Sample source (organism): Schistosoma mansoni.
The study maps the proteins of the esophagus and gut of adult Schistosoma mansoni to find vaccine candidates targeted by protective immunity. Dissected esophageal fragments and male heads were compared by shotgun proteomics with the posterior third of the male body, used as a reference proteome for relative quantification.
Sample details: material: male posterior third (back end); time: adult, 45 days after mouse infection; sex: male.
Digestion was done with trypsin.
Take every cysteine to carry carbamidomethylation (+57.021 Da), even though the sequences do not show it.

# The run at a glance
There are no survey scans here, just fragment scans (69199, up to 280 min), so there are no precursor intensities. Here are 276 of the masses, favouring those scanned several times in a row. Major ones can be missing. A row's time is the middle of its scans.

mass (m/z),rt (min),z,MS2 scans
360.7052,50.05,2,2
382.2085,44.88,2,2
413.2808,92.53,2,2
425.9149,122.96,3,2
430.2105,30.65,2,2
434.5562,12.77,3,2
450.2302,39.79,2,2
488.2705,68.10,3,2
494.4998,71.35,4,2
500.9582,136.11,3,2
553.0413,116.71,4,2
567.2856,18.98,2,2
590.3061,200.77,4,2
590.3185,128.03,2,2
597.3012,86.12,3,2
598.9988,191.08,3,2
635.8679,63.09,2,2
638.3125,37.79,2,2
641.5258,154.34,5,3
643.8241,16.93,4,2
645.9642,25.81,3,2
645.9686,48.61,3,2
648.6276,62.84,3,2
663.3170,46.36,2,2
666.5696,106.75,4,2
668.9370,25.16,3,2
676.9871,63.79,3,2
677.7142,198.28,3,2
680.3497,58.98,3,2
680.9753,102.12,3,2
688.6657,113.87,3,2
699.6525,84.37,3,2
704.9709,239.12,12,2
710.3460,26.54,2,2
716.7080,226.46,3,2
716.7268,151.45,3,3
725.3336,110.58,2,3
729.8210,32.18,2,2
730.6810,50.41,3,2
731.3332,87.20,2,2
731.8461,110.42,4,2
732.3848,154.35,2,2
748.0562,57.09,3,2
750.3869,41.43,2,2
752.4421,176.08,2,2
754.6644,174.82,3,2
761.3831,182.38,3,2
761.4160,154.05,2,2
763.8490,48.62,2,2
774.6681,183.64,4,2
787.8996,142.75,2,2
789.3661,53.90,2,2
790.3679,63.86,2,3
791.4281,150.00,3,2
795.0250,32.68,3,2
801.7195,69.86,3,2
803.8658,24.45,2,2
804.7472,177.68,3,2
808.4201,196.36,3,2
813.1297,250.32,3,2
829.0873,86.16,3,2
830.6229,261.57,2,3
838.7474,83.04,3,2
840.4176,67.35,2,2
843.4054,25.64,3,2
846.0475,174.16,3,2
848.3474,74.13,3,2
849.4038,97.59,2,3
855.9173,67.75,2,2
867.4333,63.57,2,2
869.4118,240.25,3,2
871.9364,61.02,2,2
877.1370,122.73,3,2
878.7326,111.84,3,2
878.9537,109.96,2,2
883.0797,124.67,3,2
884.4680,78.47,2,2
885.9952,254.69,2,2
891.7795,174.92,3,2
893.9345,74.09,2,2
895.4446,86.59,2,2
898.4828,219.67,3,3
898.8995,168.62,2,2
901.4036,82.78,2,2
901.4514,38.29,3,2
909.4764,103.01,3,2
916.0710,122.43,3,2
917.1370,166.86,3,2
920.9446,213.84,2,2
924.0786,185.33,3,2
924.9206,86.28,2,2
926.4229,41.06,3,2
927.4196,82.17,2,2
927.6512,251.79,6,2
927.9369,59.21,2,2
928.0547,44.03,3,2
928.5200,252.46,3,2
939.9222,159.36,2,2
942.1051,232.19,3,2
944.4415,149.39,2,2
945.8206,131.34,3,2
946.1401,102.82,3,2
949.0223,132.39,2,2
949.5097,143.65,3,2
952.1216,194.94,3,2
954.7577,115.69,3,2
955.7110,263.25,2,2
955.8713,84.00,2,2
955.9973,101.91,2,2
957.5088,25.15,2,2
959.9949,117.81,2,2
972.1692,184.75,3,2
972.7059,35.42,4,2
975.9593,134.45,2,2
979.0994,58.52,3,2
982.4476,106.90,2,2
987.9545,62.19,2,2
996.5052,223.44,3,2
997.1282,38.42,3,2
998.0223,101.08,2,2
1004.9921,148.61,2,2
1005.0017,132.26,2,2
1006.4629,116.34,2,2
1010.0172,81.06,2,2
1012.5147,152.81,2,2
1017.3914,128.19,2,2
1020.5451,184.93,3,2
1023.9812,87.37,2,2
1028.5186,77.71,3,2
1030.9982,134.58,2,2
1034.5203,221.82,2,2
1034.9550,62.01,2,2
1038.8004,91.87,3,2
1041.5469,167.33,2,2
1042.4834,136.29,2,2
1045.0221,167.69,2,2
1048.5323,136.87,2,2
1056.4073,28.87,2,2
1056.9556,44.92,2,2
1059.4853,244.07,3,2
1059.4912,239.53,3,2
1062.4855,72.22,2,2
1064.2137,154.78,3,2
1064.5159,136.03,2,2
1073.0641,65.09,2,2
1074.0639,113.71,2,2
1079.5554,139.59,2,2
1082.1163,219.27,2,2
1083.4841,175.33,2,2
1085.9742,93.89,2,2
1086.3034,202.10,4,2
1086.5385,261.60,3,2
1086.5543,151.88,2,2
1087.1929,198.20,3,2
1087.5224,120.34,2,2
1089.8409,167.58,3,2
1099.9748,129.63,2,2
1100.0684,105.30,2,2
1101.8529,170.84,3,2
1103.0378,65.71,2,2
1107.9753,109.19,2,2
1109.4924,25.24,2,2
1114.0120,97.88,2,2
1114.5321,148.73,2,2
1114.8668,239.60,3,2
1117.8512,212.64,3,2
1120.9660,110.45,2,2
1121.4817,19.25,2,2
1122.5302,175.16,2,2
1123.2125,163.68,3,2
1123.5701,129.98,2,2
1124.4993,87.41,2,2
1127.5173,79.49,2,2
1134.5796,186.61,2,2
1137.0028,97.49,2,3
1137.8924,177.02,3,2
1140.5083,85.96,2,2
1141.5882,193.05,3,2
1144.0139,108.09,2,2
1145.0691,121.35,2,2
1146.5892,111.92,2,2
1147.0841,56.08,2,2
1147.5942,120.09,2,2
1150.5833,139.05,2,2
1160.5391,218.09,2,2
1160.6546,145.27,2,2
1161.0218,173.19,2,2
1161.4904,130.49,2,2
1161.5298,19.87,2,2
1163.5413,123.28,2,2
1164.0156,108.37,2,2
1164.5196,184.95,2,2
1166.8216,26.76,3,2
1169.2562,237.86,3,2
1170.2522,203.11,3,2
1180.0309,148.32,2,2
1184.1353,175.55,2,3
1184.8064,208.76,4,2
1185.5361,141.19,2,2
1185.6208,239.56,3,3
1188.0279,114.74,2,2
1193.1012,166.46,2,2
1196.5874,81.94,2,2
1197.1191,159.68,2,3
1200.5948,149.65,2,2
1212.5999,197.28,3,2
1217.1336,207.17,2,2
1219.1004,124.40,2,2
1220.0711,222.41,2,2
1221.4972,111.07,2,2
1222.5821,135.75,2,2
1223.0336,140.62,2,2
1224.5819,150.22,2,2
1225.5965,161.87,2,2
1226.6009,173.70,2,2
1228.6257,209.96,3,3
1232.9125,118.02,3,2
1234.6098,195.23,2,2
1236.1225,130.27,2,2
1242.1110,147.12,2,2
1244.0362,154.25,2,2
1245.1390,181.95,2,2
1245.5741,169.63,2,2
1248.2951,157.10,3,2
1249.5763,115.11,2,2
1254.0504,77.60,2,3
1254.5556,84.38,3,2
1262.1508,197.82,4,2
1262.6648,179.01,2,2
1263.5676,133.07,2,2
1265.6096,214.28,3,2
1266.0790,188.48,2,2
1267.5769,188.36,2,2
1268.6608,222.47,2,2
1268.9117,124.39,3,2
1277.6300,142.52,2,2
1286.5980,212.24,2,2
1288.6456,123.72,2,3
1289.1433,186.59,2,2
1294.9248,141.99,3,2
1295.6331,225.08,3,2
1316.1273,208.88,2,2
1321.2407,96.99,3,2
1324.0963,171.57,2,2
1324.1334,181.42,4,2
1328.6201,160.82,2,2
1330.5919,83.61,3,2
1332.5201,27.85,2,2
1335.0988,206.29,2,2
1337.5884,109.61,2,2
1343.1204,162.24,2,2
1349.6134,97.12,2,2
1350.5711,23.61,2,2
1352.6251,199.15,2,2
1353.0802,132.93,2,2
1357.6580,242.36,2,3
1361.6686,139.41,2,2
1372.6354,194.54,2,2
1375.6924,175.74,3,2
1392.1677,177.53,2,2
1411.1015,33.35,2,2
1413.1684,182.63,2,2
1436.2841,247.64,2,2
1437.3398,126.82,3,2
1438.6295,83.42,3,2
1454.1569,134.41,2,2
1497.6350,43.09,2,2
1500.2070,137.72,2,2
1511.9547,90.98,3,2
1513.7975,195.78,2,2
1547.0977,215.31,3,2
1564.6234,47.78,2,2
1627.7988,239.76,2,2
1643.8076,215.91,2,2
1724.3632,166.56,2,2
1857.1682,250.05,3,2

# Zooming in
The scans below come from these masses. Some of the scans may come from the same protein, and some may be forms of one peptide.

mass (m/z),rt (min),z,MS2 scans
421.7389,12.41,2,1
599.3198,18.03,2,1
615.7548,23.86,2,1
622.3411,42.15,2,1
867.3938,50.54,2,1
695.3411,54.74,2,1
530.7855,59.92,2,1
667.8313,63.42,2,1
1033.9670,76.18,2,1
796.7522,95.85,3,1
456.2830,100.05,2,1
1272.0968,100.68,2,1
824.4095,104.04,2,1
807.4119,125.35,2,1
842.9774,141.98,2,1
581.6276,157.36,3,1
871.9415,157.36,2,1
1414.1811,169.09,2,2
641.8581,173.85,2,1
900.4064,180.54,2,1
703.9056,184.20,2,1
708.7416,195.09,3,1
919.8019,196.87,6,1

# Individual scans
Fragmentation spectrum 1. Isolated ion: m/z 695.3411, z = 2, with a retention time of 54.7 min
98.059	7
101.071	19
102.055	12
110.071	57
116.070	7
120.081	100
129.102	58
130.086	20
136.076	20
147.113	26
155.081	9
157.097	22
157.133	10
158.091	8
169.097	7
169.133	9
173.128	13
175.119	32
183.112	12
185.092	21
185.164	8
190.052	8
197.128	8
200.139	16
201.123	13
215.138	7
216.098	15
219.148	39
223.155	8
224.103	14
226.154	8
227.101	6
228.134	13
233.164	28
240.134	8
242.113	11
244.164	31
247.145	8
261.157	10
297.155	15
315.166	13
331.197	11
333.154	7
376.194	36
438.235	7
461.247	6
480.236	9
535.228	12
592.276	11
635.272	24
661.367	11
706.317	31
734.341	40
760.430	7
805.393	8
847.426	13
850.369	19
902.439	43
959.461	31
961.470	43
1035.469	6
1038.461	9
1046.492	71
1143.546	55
What each peak is: 147.113 y1 +K | 244.164 y2 +P | 331.197 y3 +S | 592.276 y5 +CT | 706.317 y6 +N | 805.393 y7 +V | 902.439 y8 +P | 959.461 y9 +G | 480.236 y9^2 | 1046.492 y10 +S | 1143.546 y11 +P | 247.145 b2 +VF | 129.102 y1-18 | 130.086 y1-17 | 226.154 y2-18 | 219.148 a2 | 224.103 internal PSG-18 | 242.113 internal PSG | 438.235 internal PSGPV | 120.081 Imm-F
Peptide candidates:
1) VFPSGPVNCTSPK (confident)

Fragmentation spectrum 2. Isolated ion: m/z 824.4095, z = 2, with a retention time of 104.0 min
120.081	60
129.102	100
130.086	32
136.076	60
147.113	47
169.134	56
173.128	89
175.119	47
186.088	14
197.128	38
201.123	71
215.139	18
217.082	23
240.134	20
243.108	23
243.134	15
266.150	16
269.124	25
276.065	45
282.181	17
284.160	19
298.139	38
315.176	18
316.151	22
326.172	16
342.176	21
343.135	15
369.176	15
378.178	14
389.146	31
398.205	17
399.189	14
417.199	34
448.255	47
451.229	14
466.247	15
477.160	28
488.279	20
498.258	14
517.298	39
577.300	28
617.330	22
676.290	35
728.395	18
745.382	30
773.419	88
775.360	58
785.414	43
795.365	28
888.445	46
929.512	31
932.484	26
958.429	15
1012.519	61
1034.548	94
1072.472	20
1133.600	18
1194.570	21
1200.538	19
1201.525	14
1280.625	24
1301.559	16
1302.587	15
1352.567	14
What each peak is: 147.113 y1 +K | 517.298 y5 | 728.395 y7 +PN | 785.414 y8 +G | 932.484 y9 +F | 1280.625 y12 +SFN | 269.124 b3 +GNP | 129.102 y1-18 | 130.086 y1-17 | 120.081 Imm-F
Peptide candidates:
1) GNPVSFNFGPNPSSVK (fairly confident)
Likely interfering peptide: KQADYLGVPVEGPFK, charge 2, m/z 824.44; its peaks: 448.255 y4 | 577.300 y5 | 773.419 y7 | 929.512 y9

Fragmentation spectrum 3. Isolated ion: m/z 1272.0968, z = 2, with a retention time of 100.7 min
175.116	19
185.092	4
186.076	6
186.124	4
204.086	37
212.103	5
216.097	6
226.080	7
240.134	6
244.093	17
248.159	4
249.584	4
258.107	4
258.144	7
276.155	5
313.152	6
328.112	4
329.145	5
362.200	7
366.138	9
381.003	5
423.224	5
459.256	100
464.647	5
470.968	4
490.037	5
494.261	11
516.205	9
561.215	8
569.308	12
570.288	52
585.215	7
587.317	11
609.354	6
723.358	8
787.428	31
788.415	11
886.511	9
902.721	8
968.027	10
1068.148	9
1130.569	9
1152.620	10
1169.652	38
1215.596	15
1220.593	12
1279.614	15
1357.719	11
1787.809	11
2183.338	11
What each peak is: 248.159 y2 +TK | 362.200 y3 +N | 459.256 y4 +P | 587.317 y5 +Q | 787.428 y7 +SI | 886.511 y8 +V | 1169.652 y11 +PSV | 1357.719 y13 +ST | 561.215 b5 | 569.308 y5-18 | 570.288 y5-17 | 1152.620 y11-17 | 185.092 internal PS | 212.103 internal PN | 216.097 internal NT | 226.080 internal EN-18 | 244.093 internal EN | 313.152 internal PNT
Peptide candidates:
1) STENESESSSFSTPSVVSIQPNTK as its M+1 isotope (fairly confident)

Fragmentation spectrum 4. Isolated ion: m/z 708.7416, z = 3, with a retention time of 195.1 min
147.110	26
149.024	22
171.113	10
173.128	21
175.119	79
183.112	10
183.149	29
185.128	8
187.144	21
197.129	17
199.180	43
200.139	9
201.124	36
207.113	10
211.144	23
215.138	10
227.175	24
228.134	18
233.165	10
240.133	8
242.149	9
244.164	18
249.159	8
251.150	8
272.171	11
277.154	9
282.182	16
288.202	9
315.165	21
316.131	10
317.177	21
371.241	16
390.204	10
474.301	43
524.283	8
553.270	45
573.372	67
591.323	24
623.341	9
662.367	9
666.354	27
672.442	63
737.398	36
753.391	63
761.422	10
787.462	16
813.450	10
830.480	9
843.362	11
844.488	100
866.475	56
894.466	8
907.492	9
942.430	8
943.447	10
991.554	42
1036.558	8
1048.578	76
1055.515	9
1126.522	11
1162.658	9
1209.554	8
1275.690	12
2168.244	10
What each peak is: 175.119 y1 +R | 474.301 y4 +SLV | 573.372 y5 +V | 672.442 y6 +V | 787.462 y7 +D | 844.488 y8 +G | 991.554 y9 +F | 1048.578 y10 +G | 1275.690 y12 +NL | 227.175 b2 +IL | 199.180 a2 | 242.149 internal LAG | 282.182 internal PLA | 524.283 internal PLAGQG
Peptide candidates:
1) ILPLAGQGVNLGFGDVVSLVR (confident)

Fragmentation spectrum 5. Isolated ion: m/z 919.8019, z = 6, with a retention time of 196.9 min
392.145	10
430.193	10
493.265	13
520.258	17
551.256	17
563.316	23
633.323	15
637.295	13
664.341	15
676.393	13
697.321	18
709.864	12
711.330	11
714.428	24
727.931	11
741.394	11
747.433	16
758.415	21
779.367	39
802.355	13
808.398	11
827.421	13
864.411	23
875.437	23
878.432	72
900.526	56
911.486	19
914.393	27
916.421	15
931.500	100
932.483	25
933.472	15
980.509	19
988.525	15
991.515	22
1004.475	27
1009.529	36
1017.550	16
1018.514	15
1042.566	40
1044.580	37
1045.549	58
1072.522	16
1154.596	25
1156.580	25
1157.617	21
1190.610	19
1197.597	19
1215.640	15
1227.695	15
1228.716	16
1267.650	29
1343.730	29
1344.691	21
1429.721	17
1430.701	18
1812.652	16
What each peak is: none
Peptide candidates: unidentified

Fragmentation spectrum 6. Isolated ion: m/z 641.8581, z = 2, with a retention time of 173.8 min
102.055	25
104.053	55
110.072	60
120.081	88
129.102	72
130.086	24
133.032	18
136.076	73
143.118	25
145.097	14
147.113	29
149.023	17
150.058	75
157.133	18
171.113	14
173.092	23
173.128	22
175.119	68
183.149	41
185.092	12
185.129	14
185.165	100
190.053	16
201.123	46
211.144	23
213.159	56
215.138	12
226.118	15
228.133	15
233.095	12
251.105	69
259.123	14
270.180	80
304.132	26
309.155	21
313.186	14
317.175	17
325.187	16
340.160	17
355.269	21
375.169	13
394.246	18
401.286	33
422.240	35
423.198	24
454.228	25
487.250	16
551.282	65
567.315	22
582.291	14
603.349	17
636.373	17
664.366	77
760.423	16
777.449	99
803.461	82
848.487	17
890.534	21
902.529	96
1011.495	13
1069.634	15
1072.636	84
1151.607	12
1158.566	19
What each peak is: 147.113 y1 +K | 760.423 y6 | 171.113 b2 +GI | 636.373 b7 | 129.102 y1-18 | 130.086 y1-17 | 143.118 a2
Peptide candidates:
1) GISPAPIWSNIK (tentative)

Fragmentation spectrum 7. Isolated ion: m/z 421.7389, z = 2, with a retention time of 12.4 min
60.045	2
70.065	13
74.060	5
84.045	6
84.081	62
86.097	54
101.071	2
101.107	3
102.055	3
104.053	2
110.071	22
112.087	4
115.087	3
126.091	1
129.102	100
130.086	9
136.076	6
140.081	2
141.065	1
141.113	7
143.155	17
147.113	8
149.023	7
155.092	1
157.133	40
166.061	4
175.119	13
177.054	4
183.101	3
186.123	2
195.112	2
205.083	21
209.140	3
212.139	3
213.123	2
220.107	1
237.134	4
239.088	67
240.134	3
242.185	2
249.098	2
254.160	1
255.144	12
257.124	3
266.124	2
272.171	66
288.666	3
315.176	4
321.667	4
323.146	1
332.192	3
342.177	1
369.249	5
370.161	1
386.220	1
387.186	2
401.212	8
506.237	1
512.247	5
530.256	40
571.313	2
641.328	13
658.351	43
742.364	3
What each peak is: 175.119 y1 +R | 272.171 y2 +P | 401.212 y3 +E | 530.256 y4 +E | 658.351 y5 +K | 386.220 y6^2 +L | 571.313 b5 | 254.160 y2-18 | 255.144 y2-17 | 512.247 y4-18 | 641.328 y5-17 | 213.123 b4-17^2 | 157.133 a2 | 242.185 internal LK | 387.186 internal KEE | 70.065 Imm-P | 84.045 Imm-E-18 | 84.081 Imm-K-17 | 86.097 Imm-L/I | 101.107 Imm-K | 102.055 Imm-E | 112.087 Imm-R-17
Peptide candidates:
1) ALKEEPR (confident)

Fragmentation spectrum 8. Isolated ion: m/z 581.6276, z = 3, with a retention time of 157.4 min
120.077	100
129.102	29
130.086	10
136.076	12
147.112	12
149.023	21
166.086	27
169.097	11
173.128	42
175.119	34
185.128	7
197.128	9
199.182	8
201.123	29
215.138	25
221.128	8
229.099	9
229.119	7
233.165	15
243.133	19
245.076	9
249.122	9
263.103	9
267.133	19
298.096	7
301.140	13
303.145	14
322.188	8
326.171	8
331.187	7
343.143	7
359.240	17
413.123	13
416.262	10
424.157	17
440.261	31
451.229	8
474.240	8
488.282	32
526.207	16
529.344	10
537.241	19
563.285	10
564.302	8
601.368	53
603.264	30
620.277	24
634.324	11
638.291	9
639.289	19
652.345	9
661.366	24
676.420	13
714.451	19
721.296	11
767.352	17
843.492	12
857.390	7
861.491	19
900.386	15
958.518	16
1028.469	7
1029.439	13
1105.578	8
What each peak is: 175.119 y1 +R | 359.240 y3 +IA | 488.282 y4 +E | 601.368 y5 +I | 714.451 y6 +I | 843.492 y7 +E | 958.518 y8 +D | 1105.578 y9 +F | 424.157 b4 | 537.241 b5 +L | 638.291 b6 +T | 900.386 b8 +FD | 620.277 b6-18 | 767.352 b7-18
Peptide candidates:
1) HN(deam)GNLTFDEIIEIAR (fairly confident)
2) HNGN(deam)LTFDEIIEIAR (doubtful)
Same sequence; the site is what is uncertain.

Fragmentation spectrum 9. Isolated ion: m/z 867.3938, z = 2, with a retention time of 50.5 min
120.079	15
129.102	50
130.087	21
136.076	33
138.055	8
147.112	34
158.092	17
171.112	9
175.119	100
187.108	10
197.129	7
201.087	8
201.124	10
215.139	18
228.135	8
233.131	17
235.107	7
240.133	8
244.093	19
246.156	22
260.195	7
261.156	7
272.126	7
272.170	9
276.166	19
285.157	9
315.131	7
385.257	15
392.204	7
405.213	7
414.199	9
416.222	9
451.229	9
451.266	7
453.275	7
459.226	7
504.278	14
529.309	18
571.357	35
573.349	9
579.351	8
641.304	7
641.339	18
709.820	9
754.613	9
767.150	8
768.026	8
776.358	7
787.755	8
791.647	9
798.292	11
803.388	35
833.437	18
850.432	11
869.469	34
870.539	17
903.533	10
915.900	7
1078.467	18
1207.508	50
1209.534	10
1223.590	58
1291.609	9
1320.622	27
What each peak is: 175.119 y1 +R | 276.166 y2 +T | 405.213 y3 +E | 504.278 y4 +V | 641.339 y5 +H | 1078.467 y8 +CNY | 1207.508 y9 +E | 1320.622 y10 +I | 171.112 b2 +VA | 285.157 b3 +N | 414.199 b4 +E | 158.092 y1-17 | 315.131 internal ANE | 136.076 Imm-Y
Peptide candidates:
1) VANEIECNYHVETR (fairly confident)

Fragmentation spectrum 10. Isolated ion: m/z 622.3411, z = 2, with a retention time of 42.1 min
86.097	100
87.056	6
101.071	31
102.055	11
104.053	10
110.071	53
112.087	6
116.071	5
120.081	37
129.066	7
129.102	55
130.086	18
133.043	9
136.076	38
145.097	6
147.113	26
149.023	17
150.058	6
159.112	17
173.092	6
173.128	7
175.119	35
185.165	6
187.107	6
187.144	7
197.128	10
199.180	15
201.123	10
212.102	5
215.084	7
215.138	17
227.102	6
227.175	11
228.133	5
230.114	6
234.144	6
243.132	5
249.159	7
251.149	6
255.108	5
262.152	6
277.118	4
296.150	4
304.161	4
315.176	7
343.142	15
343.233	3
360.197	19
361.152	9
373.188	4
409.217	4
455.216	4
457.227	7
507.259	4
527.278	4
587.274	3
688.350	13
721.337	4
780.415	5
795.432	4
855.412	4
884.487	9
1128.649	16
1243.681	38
What each peak is: 175.119 y1 +R | 360.197 y3 +GQ | 1128.649 y10 | 884.487 b8 | 255.108 b2-17 | 315.176 a3 | 1243.681 prec | 86.097 Imm-L/I | 101.071 Imm-Q | 112.087 Imm-R-17
Peptide candidates:
1) DRATLVLDGQR (fairly confident)

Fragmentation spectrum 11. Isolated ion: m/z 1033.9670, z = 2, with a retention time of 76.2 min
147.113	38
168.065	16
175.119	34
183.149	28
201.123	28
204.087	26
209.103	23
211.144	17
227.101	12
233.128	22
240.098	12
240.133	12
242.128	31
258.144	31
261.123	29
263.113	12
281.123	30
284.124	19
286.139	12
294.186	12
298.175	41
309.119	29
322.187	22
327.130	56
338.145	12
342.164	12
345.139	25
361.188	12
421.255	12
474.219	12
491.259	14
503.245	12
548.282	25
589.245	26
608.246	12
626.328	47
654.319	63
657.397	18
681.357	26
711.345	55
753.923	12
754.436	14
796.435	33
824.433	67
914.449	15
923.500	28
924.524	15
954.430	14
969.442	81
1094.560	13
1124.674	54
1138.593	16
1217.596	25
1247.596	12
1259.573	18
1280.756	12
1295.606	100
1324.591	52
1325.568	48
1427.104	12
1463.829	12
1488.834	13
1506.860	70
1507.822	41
What each peak is: none
Peptide candidates: unassigned

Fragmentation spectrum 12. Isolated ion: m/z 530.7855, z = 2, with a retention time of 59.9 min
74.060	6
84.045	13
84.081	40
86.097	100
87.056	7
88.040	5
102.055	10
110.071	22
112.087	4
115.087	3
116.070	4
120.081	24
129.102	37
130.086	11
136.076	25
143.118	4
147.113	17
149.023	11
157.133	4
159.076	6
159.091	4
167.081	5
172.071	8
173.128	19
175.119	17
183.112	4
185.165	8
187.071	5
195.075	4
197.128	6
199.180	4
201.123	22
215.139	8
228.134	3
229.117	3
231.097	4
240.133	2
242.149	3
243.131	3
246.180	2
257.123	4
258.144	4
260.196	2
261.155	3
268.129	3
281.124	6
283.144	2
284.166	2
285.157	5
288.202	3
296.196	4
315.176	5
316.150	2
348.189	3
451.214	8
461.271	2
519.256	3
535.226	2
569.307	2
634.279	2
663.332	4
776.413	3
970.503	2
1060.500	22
What each peak is: 147.113 y1 +K | 261.155 y2 +N | 348.189 y3 +S | 461.271 y4 +L | 663.332 y6 +SD | 776.413 y7 +I | 172.071 b2 +NG | 285.157 b3 +L | 129.102 y1-18 | 130.086 y1-17 | 268.129 b3-17 | 87.056 a1 | 316.150 internal ISD | 84.081 Imm-K-17 | 86.097 Imm-L/I | 88.040 Imm-D
Peptide candidates:
1) NGLISDLSNK (confident)

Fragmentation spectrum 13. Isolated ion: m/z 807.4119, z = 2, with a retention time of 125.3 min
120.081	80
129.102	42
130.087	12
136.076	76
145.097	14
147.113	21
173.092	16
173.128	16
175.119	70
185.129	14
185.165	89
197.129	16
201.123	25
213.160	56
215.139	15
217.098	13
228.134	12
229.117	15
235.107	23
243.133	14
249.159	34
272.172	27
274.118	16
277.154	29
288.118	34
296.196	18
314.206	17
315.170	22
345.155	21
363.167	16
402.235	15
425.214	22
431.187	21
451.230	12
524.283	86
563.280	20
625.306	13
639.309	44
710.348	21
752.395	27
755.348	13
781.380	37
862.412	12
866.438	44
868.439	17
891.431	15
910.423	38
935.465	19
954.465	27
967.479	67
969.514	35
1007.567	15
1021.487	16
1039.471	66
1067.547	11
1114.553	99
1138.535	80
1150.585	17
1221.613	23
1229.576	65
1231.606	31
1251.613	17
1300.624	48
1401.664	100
What each peak is: 175.119 y1 +R | 425.214 y3 +YS | 524.283 y4 +V | 639.309 y5 +D | 752.395 y6 +I | 866.438 y7 +N | 967.479 y8 +T | 1114.553 y9 +F | 1229.576 y10 +D | 1300.624 y11 +A | 1401.664 y12 +T | 213.160 b2 +IV | 314.206 b3 +T | 296.196 b3-18 | 185.165 a2 | 145.097 internal TA-28 | 173.092 internal TA | 173.128 internal VT-28 | 201.123 internal VT | 228.134 internal NI | 229.117 internal ID | 288.118 internal TAD | 120.081 Imm-F | 136.076 Imm-Y
Peptide candidates:
1) IVTADFTNIDVYSR (confident)
Likely interfering peptide: FSQIVEEAFGTTER, charge 2, m/z 807.40; its peaks: 235.107 b2 | 363.167 b3 | 563.280 y5 | 710.348 y6 | 781.380 y7 | 910.423 y8 | 1039.471 y9 | 1138.535 y10 | 1251.613 y11

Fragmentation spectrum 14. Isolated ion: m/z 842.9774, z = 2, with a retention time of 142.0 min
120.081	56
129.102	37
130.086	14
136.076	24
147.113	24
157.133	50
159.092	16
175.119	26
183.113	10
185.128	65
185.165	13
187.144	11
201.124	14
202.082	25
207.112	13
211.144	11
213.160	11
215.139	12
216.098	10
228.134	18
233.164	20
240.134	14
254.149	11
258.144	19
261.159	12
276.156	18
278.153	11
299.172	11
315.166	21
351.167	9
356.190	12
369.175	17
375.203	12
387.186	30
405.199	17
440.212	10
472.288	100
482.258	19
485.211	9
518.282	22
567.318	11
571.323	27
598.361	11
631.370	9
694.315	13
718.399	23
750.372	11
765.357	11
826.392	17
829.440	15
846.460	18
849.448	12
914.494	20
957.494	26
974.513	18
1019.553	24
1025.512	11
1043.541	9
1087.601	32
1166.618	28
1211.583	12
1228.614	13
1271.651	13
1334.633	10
What each peak is: 147.113 y1 +K | 276.156 y2 +E | 405.199 y3 +E | 518.282 y4 +I | 631.370 y5 +L | 718.399 y6 +S | 846.460 y7 +Q | 974.513 y8 +Q | 1087.601 y9 +L | 185.128 b2 +AL | 598.361 b6 | 129.102 y1-18 | 130.086 y1-17 | 258.144 y2-18 | 387.186 y3-18 | 957.494 y8-17 | 157.133 a2 | 315.166 internal SNL
Peptide candidates:
1) ALVSNLLQQSLIEEK (confident)

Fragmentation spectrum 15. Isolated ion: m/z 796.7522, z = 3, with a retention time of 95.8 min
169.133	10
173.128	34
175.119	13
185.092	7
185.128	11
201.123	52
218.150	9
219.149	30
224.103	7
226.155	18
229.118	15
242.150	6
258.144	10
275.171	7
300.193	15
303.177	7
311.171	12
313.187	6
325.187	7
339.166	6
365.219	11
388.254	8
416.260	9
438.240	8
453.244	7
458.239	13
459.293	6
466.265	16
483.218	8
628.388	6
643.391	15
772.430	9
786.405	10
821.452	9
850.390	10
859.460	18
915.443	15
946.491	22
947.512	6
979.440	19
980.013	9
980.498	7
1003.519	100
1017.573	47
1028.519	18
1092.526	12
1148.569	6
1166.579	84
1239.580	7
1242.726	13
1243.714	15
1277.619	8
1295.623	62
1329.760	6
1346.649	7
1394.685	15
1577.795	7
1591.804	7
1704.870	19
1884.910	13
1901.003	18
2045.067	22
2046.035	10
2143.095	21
Against scan 1, the neutral mass is about 998.57 Da heavier. Moved by the same mass: scan 1's y2 to 1242.726 (y11 here), y3 to 1329.760 (y12 here), y6 to 1704.870 (y15 here), y8 to 1901.003 (y17 here), y10 to 2045.067 (y19 here).
What each peak is: 218.150 y2 +AK | 365.219 y3 +F | 466.265 y4 +T | 821.452 y7 +QQV | 1017.573 y9 +PV | 1242.726 y11 +PK | 1329.760 y12 +S | 1704.870 y15 +NCT | 1901.003 y17 +PV | 2045.067 y19 +SG | 201.123 y2-17 | 1003.519 b19-18^2 | 219.149 a2 | 311.171 internal PVN | 313.187 internal SPK | 325.187 internal PVQ | 339.166 internal PSGP | 453.244 internal PVQQ
Peptide candidates:
1) VFPSGPVNCTSPKPVQQVTFAK (fairly confident)

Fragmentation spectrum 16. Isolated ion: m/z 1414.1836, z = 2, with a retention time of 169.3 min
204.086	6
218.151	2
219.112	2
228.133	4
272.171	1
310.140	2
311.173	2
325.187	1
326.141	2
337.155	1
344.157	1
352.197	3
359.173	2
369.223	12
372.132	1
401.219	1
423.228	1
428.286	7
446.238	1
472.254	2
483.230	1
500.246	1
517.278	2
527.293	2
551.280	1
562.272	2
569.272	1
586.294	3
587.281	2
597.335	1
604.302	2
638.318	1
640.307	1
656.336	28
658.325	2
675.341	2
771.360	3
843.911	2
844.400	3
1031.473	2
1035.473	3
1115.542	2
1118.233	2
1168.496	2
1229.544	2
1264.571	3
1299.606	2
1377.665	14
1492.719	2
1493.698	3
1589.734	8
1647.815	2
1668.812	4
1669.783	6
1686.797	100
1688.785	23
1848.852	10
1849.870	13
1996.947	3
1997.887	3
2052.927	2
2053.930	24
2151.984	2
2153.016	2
What each peak is: 272.171 y2 +PR | 369.223 y3 +P | 527.293 y5 +SA | 656.336 y6 +E | 771.360 y7 +D | 1035.473 y9 +TY | 1264.571 y11 +QT | 1377.665 y12 +L | 1589.734 y14 +PD | 1686.797 y15 +P | 843.911 y15^2 | 1849.870 y16 +Y | 1996.947 y17 +F | 2053.930 y18 +G | 2153.016 y19 +V | 219.112 b2 +AF | 446.238 b4 +IN | 517.278 b5 +A | 604.302 b6 +S | 675.341 b7 +A | 352.197 y3-17 | 423.228 y4-17 | 638.318 y6-18 | 1668.812 y15-18 | 1669.783 y15-17 | 500.246 b5-17 | 586.294 b6-18 | 587.281 b6-17 | 658.325 b7-17 | 228.133 internal IN | 310.140 internal PPD | 344.157 internal NASA | 551.280 internal PPDLQ
Peptide candidates:
1) AFINASAVGFYPPDLQTTYDESAPPR (confident)

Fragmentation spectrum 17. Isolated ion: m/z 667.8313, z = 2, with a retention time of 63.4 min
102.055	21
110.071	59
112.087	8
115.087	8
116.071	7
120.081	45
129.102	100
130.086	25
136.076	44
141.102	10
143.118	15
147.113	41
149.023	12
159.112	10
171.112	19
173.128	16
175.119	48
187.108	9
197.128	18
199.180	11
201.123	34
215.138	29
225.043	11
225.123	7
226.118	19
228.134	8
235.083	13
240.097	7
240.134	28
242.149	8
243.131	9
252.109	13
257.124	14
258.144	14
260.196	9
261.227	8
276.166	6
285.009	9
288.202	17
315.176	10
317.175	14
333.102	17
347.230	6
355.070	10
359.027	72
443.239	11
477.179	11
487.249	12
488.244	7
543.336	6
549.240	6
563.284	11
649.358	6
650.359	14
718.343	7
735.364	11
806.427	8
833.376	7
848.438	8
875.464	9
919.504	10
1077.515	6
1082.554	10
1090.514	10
What each peak is: 147.113 y1 +K | 260.196 y2 +I | 347.230 y3 +S | 735.364 y6 +SWD | 848.438 y7 +L | 1077.515 y9 +ND | 258.144 b2 +EK | 129.102 y1-18 | 130.086 y1-17 | 718.343 y6-17 | 240.134 b2-18 | 102.055 a1
Peptide candidates:
1) EKNDLSWDSIK (confident)

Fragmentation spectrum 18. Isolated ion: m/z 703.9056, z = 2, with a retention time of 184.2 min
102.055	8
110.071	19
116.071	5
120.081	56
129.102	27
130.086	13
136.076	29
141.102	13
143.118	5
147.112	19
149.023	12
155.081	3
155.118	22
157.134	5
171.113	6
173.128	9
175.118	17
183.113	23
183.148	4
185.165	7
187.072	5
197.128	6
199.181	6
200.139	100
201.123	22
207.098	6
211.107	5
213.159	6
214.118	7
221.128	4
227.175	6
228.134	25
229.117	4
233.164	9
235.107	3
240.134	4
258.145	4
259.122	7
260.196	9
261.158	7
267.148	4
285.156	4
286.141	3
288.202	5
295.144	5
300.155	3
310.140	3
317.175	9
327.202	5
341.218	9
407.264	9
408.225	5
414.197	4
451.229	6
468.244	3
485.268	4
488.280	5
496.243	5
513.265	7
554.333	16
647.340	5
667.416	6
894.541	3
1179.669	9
What each peak is: 147.112 y1 +K | 260.196 y2 +I | 407.264 y3 +F | 554.333 y4 +F | 667.416 y5 +L | 894.541 y7 +NL | 1179.669 y10 +GEV | 228.134 b2 +NI | 285.156 b3 +G | 414.197 b4 +E | 513.265 b5 +V | 129.102 y1-18 | 130.086 y1-17 | 211.107 b2-17 | 267.148 b3-18 | 496.243 b5-17 | 200.139 a2 | 485.268 a5 | 143.118 internal IG-28 | 171.113 internal IG | 187.072 internal GE | 199.181 internal LL-28 | 201.123 internal EV-28 | 214.118 internal VN | 227.175 internal LL | 229.117 internal EV | 233.164 internal LF-28 | 261.158 internal LF | 286.141 internal GEV | 295.144 internal FF | 300.155 internal IGE | 327.202 internal VNL | 341.218 internal NLL | 408.225 internal LFF | 102.055 Imm-E | 120.081 Imm-F
Peptide candidates:
1) NIGEVNLLFFIK (confident)

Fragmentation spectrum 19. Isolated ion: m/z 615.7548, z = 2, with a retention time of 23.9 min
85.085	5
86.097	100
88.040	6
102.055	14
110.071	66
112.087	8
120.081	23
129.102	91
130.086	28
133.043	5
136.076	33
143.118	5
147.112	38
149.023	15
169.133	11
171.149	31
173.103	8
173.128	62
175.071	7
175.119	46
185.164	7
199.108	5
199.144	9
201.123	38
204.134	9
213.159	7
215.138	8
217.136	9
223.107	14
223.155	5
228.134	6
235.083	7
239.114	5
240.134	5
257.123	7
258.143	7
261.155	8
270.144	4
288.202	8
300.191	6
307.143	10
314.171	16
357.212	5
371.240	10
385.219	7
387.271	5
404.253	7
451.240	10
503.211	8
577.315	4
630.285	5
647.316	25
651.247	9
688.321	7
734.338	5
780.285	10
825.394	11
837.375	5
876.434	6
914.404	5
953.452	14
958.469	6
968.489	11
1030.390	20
What each peak is: 175.119 y1 +R | 651.247 y5 | 780.285 y6 +E | 1030.390 y8 +SY | 201.123 b2 +SI | 270.144 b3-18 | 173.128 a2 | 86.097 Imm-L/I | 88.040 Imm-D | 102.055 Imm-E | 112.087 Imm-R-17 | 133.043 Imm-C(cam) | 136.076 Imm-Y
Peptide candidates:
1) SISYECSNDR (fairly confident)

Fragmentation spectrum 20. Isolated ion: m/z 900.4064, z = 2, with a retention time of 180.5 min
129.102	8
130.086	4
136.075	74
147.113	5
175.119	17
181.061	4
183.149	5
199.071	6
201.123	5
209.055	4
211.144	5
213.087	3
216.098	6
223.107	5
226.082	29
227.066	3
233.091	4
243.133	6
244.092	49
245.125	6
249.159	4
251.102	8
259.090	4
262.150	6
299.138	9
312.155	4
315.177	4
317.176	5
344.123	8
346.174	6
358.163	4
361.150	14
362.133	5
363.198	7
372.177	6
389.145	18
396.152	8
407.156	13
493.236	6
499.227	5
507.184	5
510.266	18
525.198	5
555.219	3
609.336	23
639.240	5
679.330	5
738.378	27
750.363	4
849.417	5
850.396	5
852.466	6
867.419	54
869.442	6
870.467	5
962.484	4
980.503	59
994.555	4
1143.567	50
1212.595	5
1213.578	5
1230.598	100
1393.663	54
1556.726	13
What each peak is: 175.119 y1 +R | 262.150 y2 +S | 363.198 y3 +T | 510.266 y4 +F | 609.336 y5 +V | 738.378 y6 +E | 867.419 y7 +E | 980.503 y8 +I | 1143.567 y9 +Y | 1230.598 y10 +S | 1393.663 y11 +Y | 1556.726 y12 +Y | 244.092 b2 +EN | 407.156 b3 +Y | 245.125 y2-17 | 346.174 y3-17 | 493.236 y4-17 | 849.417 y7-18 | 850.396 y7-17 | 1212.595 y10-18 | 1213.578 y10-17 | 226.082 b2-18 | 227.066 b2-17 | 389.145 b3-18 | 639.240 b5-18 | 216.098 a2 | 223.107 internal YS-28 | 233.091 internal YS-18 | 243.133 internal IE | 251.102 internal YS | 259.090 internal EE | 358.163 internal EEV | 372.177 internal IEE | 136.075 Imm-Y
Peptide candidates:
1) ENYYSYIEEVFTSR (confident)

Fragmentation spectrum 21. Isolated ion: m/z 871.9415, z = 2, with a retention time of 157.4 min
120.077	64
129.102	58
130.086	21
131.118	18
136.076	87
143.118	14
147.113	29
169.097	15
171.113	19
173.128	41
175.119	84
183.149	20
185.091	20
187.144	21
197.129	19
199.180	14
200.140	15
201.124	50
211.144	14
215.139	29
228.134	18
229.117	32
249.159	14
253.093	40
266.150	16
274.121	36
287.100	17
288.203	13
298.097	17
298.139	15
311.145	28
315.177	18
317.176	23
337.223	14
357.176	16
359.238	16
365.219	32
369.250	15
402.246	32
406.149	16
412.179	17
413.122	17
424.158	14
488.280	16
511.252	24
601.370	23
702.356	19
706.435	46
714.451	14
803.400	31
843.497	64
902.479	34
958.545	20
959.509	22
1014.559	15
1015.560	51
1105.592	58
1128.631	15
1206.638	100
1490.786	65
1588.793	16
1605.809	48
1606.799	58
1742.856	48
The same neutral mass as scan 8, in a different charge state and at about the same time. The peaks in common include scan 8's b4, y1, y3, y4, y5, y6, y7 and y9.
What each peak is: 175.119 y1 +R | 359.238 y3 +IA | 488.280 y4 +E | 601.370 y5 +I | 714.451 y6 +I | 843.497 y7 +E | 1105.592 y9 +FD | 1206.638 y10 +T | 1490.786 y13 +GNL | 1605.809 y14 +N(deam) | 253.093 b2 +HN(deam) | 424.158 b4 +GN | 1588.793 y14-17 | 406.149 b4-18 | 287.100 internal N(deam)GN
Peptide candidates:
1) HN(deam)GNLTFDEIIEIAR (confident)

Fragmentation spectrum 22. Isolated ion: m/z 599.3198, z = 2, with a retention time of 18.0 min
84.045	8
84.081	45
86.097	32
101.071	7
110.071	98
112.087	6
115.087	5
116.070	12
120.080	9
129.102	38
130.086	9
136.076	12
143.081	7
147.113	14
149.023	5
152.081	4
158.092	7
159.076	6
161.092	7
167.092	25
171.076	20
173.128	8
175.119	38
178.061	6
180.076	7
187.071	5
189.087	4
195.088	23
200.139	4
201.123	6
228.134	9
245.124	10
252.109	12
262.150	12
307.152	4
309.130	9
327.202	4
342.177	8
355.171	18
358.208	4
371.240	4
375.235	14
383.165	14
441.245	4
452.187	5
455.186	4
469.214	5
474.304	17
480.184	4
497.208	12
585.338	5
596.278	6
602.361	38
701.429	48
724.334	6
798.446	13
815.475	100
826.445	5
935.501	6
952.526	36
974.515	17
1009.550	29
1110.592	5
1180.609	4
What each peak is: 175.119 y1 +R | 262.150 y2 +S | 375.235 y3 +I | 474.304 y4 +V | 602.361 y5 +Q | 701.429 y6 +V | 815.475 y7 +N | 952.526 y8 +H | 1009.550 y9 +G | 1110.592 y10 +T | 189.087 b2 +ST | 383.165 b4 +GH | 497.208 b5 +N | 596.278 b6 +V | 724.334 b7 +Q | 158.092 y1-17 | 245.124 y2-17 | 358.208 y3-17 | 585.338 y5-17 | 798.446 y7-17 | 935.501 y8-17 | 171.076 b2-18 | 480.184 b5-17 | 161.092 a2 | 355.171 a4 | 469.214 a5 | 159.076 internal TG | 167.092 internal GH-28 | 173.128 internal IS-28 | 195.088 internal GH | 200.139 internal VQ-28 | 201.123 internal IS | 228.134 internal VQ | 252.109 internal HN | 309.130 internal GHN | 327.202 internal VQV | 342.177 internal NVQ | 441.245 internal NVQV | 84.045 Imm-Q-17 | 86.097 Imm-L/I | 101.071 Imm-Q | 110.071 Imm-H | 112.087 Imm-R-17
Peptide candidates:
1) STGHNVQVISR (confident)

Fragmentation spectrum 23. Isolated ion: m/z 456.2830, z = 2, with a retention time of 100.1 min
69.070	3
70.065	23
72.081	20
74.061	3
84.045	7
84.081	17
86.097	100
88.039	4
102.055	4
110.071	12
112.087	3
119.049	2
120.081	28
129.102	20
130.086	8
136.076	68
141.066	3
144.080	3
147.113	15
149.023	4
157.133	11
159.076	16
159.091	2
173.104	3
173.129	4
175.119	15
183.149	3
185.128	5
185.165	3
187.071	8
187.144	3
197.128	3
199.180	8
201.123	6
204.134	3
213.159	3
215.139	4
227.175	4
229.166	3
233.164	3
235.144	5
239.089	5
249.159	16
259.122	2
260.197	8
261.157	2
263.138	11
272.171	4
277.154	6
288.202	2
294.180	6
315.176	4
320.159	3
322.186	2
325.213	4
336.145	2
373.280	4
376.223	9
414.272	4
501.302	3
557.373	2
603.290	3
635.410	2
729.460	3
What each peak is: 147.113 y1 +K | 260.197 y2 +L | 373.280 y3 +L | 635.410 y5 +YV | 277.154 b2 +YL | 129.102 y1-18 | 130.086 y1-17 | 249.159 a2 | 185.165 internal VL-28 | 199.180 internal LL-28 | 213.159 internal VL | 227.175 internal LL | 235.144 internal YV-28 | 263.138 internal YV | 376.223 internal LYV | 72.081 Imm-V | 84.081 Imm-K-17 | 86.097 Imm-L/I | 136.076 Imm-Y
Peptide candidates:
1) YLYVLLK (fairly confident)

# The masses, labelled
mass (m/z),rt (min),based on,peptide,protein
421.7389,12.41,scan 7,ALKEEPR,Large ribosomal subunit protein uL11 (G4V9G5)
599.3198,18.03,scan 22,STGHNVQVISR,Sugar nucleotide epimerase related (A0A3Q0KDE7)
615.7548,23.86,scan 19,SISYECSNDR,Estradiol 17-beta-dehydrogenase 12 (A0A5K4F4M0)
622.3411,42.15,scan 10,DRATLVLDGQR,Sugar nucleotide epimerase related (A0A3Q0KDE7)
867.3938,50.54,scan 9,VANEIECNYHVETR,Estradiol 17-beta-dehydrogenase 12 (A0A5K4F4M0)
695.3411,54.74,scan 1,VFPSGPVNCTSPK,Sugar nucleotide epimerase related (A0A3Q0KDE7)
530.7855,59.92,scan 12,NGLISDLSNK,SBF2 domain-containing protein (G4M0L4)
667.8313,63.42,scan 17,EKNDLSWDSIK,Sugar nucleotide epimerase related (A0A3Q0KDE7)
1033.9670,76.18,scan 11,unknown,-
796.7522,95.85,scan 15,VFPSGPVNCTSPKPVQQVTFAK,Sugar nucleotide epimerase related (A0A3Q0KDE7)
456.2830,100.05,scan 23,YLYVLLK,SBF2 domain-containing protein (G4M0L4)
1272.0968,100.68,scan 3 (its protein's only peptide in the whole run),STENESESSSFSTPSVVSIQPNTK as its M+1 isotope,"Ubiquinone biosynthesis monooxygenase COQ6, mitochondrial (A0A5K4ERT2) (rests on one peptide)"
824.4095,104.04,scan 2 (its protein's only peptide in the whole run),GNPVSFNFGPNPSSVK,RanBD1 domain-containing protein (A0A5K4F9W5) (rests on one peptide)
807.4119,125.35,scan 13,IVTADFTNIDVYSR,a variant or close relative of Estradiol 17-beta-dehydrogenase 12 (A0A5K4F4M0)
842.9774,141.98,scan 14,ALVSNLLQQSLIEEK,SBF2 domain-containing protein (G4M0L4)
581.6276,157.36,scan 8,HN(deam)GNLTFDEIIEIAR (site uncertain),Large ribosomal subunit protein uL11 (G4V9G5)
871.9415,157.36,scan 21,HN(deam)GNLTFDEIIEIAR,Large ribosomal subunit protein uL11 (G4V9G5)
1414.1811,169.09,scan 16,AFINASAVGFYPPDLQTTYDESAPPR,Sugar nucleotide epimerase related (A0A3Q0KDE7)
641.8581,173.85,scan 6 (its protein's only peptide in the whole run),GISPAPIWSNIK (only a guess),"Tubulin tyrosine ligase-related (A0A3Q0KRK4), if the peptide is right (rests on one peptide)"
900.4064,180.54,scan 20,ENYYSYIEEVFTSR,Sugar nucleotide epimerase related (A0A3Q0KDE7)
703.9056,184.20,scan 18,NIGEVNLLFFIK,Sugar nucleotide epimerase related (A0A3Q0KDE7)
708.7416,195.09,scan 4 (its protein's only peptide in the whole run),ILPLAGQGVNLGFGDVVSLVR,"Ubiquinone biosynthesis monooxygenase COQ6, mitochondrial (A0A5K4ERT2) (rests on one peptide)"
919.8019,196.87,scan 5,unknown,-

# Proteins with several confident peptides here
- Scans 1, 10, 15, 16, 17, 18, 20 and 22: 8 peptides of Sugar nucleotide epimerase related (A0A3Q0KDE7). These scans cover residues 22-32, 36-46, 64-89, 107-132, 217-238 and 268-278 of its 310 residues.
- Scans 3 and 4: 2 peptides of Ubiquinone biosynthesis monooxygenase COQ6, mitochondrial (A0A5K4ERT2). These scans cover residues 350-373 and 402-422 of its 535 residues.
- Scans 7, 8 and 21: 2 peptides of Large ribosomal subunit protein uL11 (G4V9G5). These scans cover residues 84-90 and 100-114 of its 165 residues.
- Scans 9, 13 and 19: 3 peptides of Estradiol 17-beta-dehydrogenase 12 (A0A5K4F4M0) or of its close relatives.
- Scans 12, 14 and 23: 3 peptides of SBF2 domain-containing protein (G4M0L4). These scans cover residues 59-68, 143-157 and 242-248 of its 357 residues.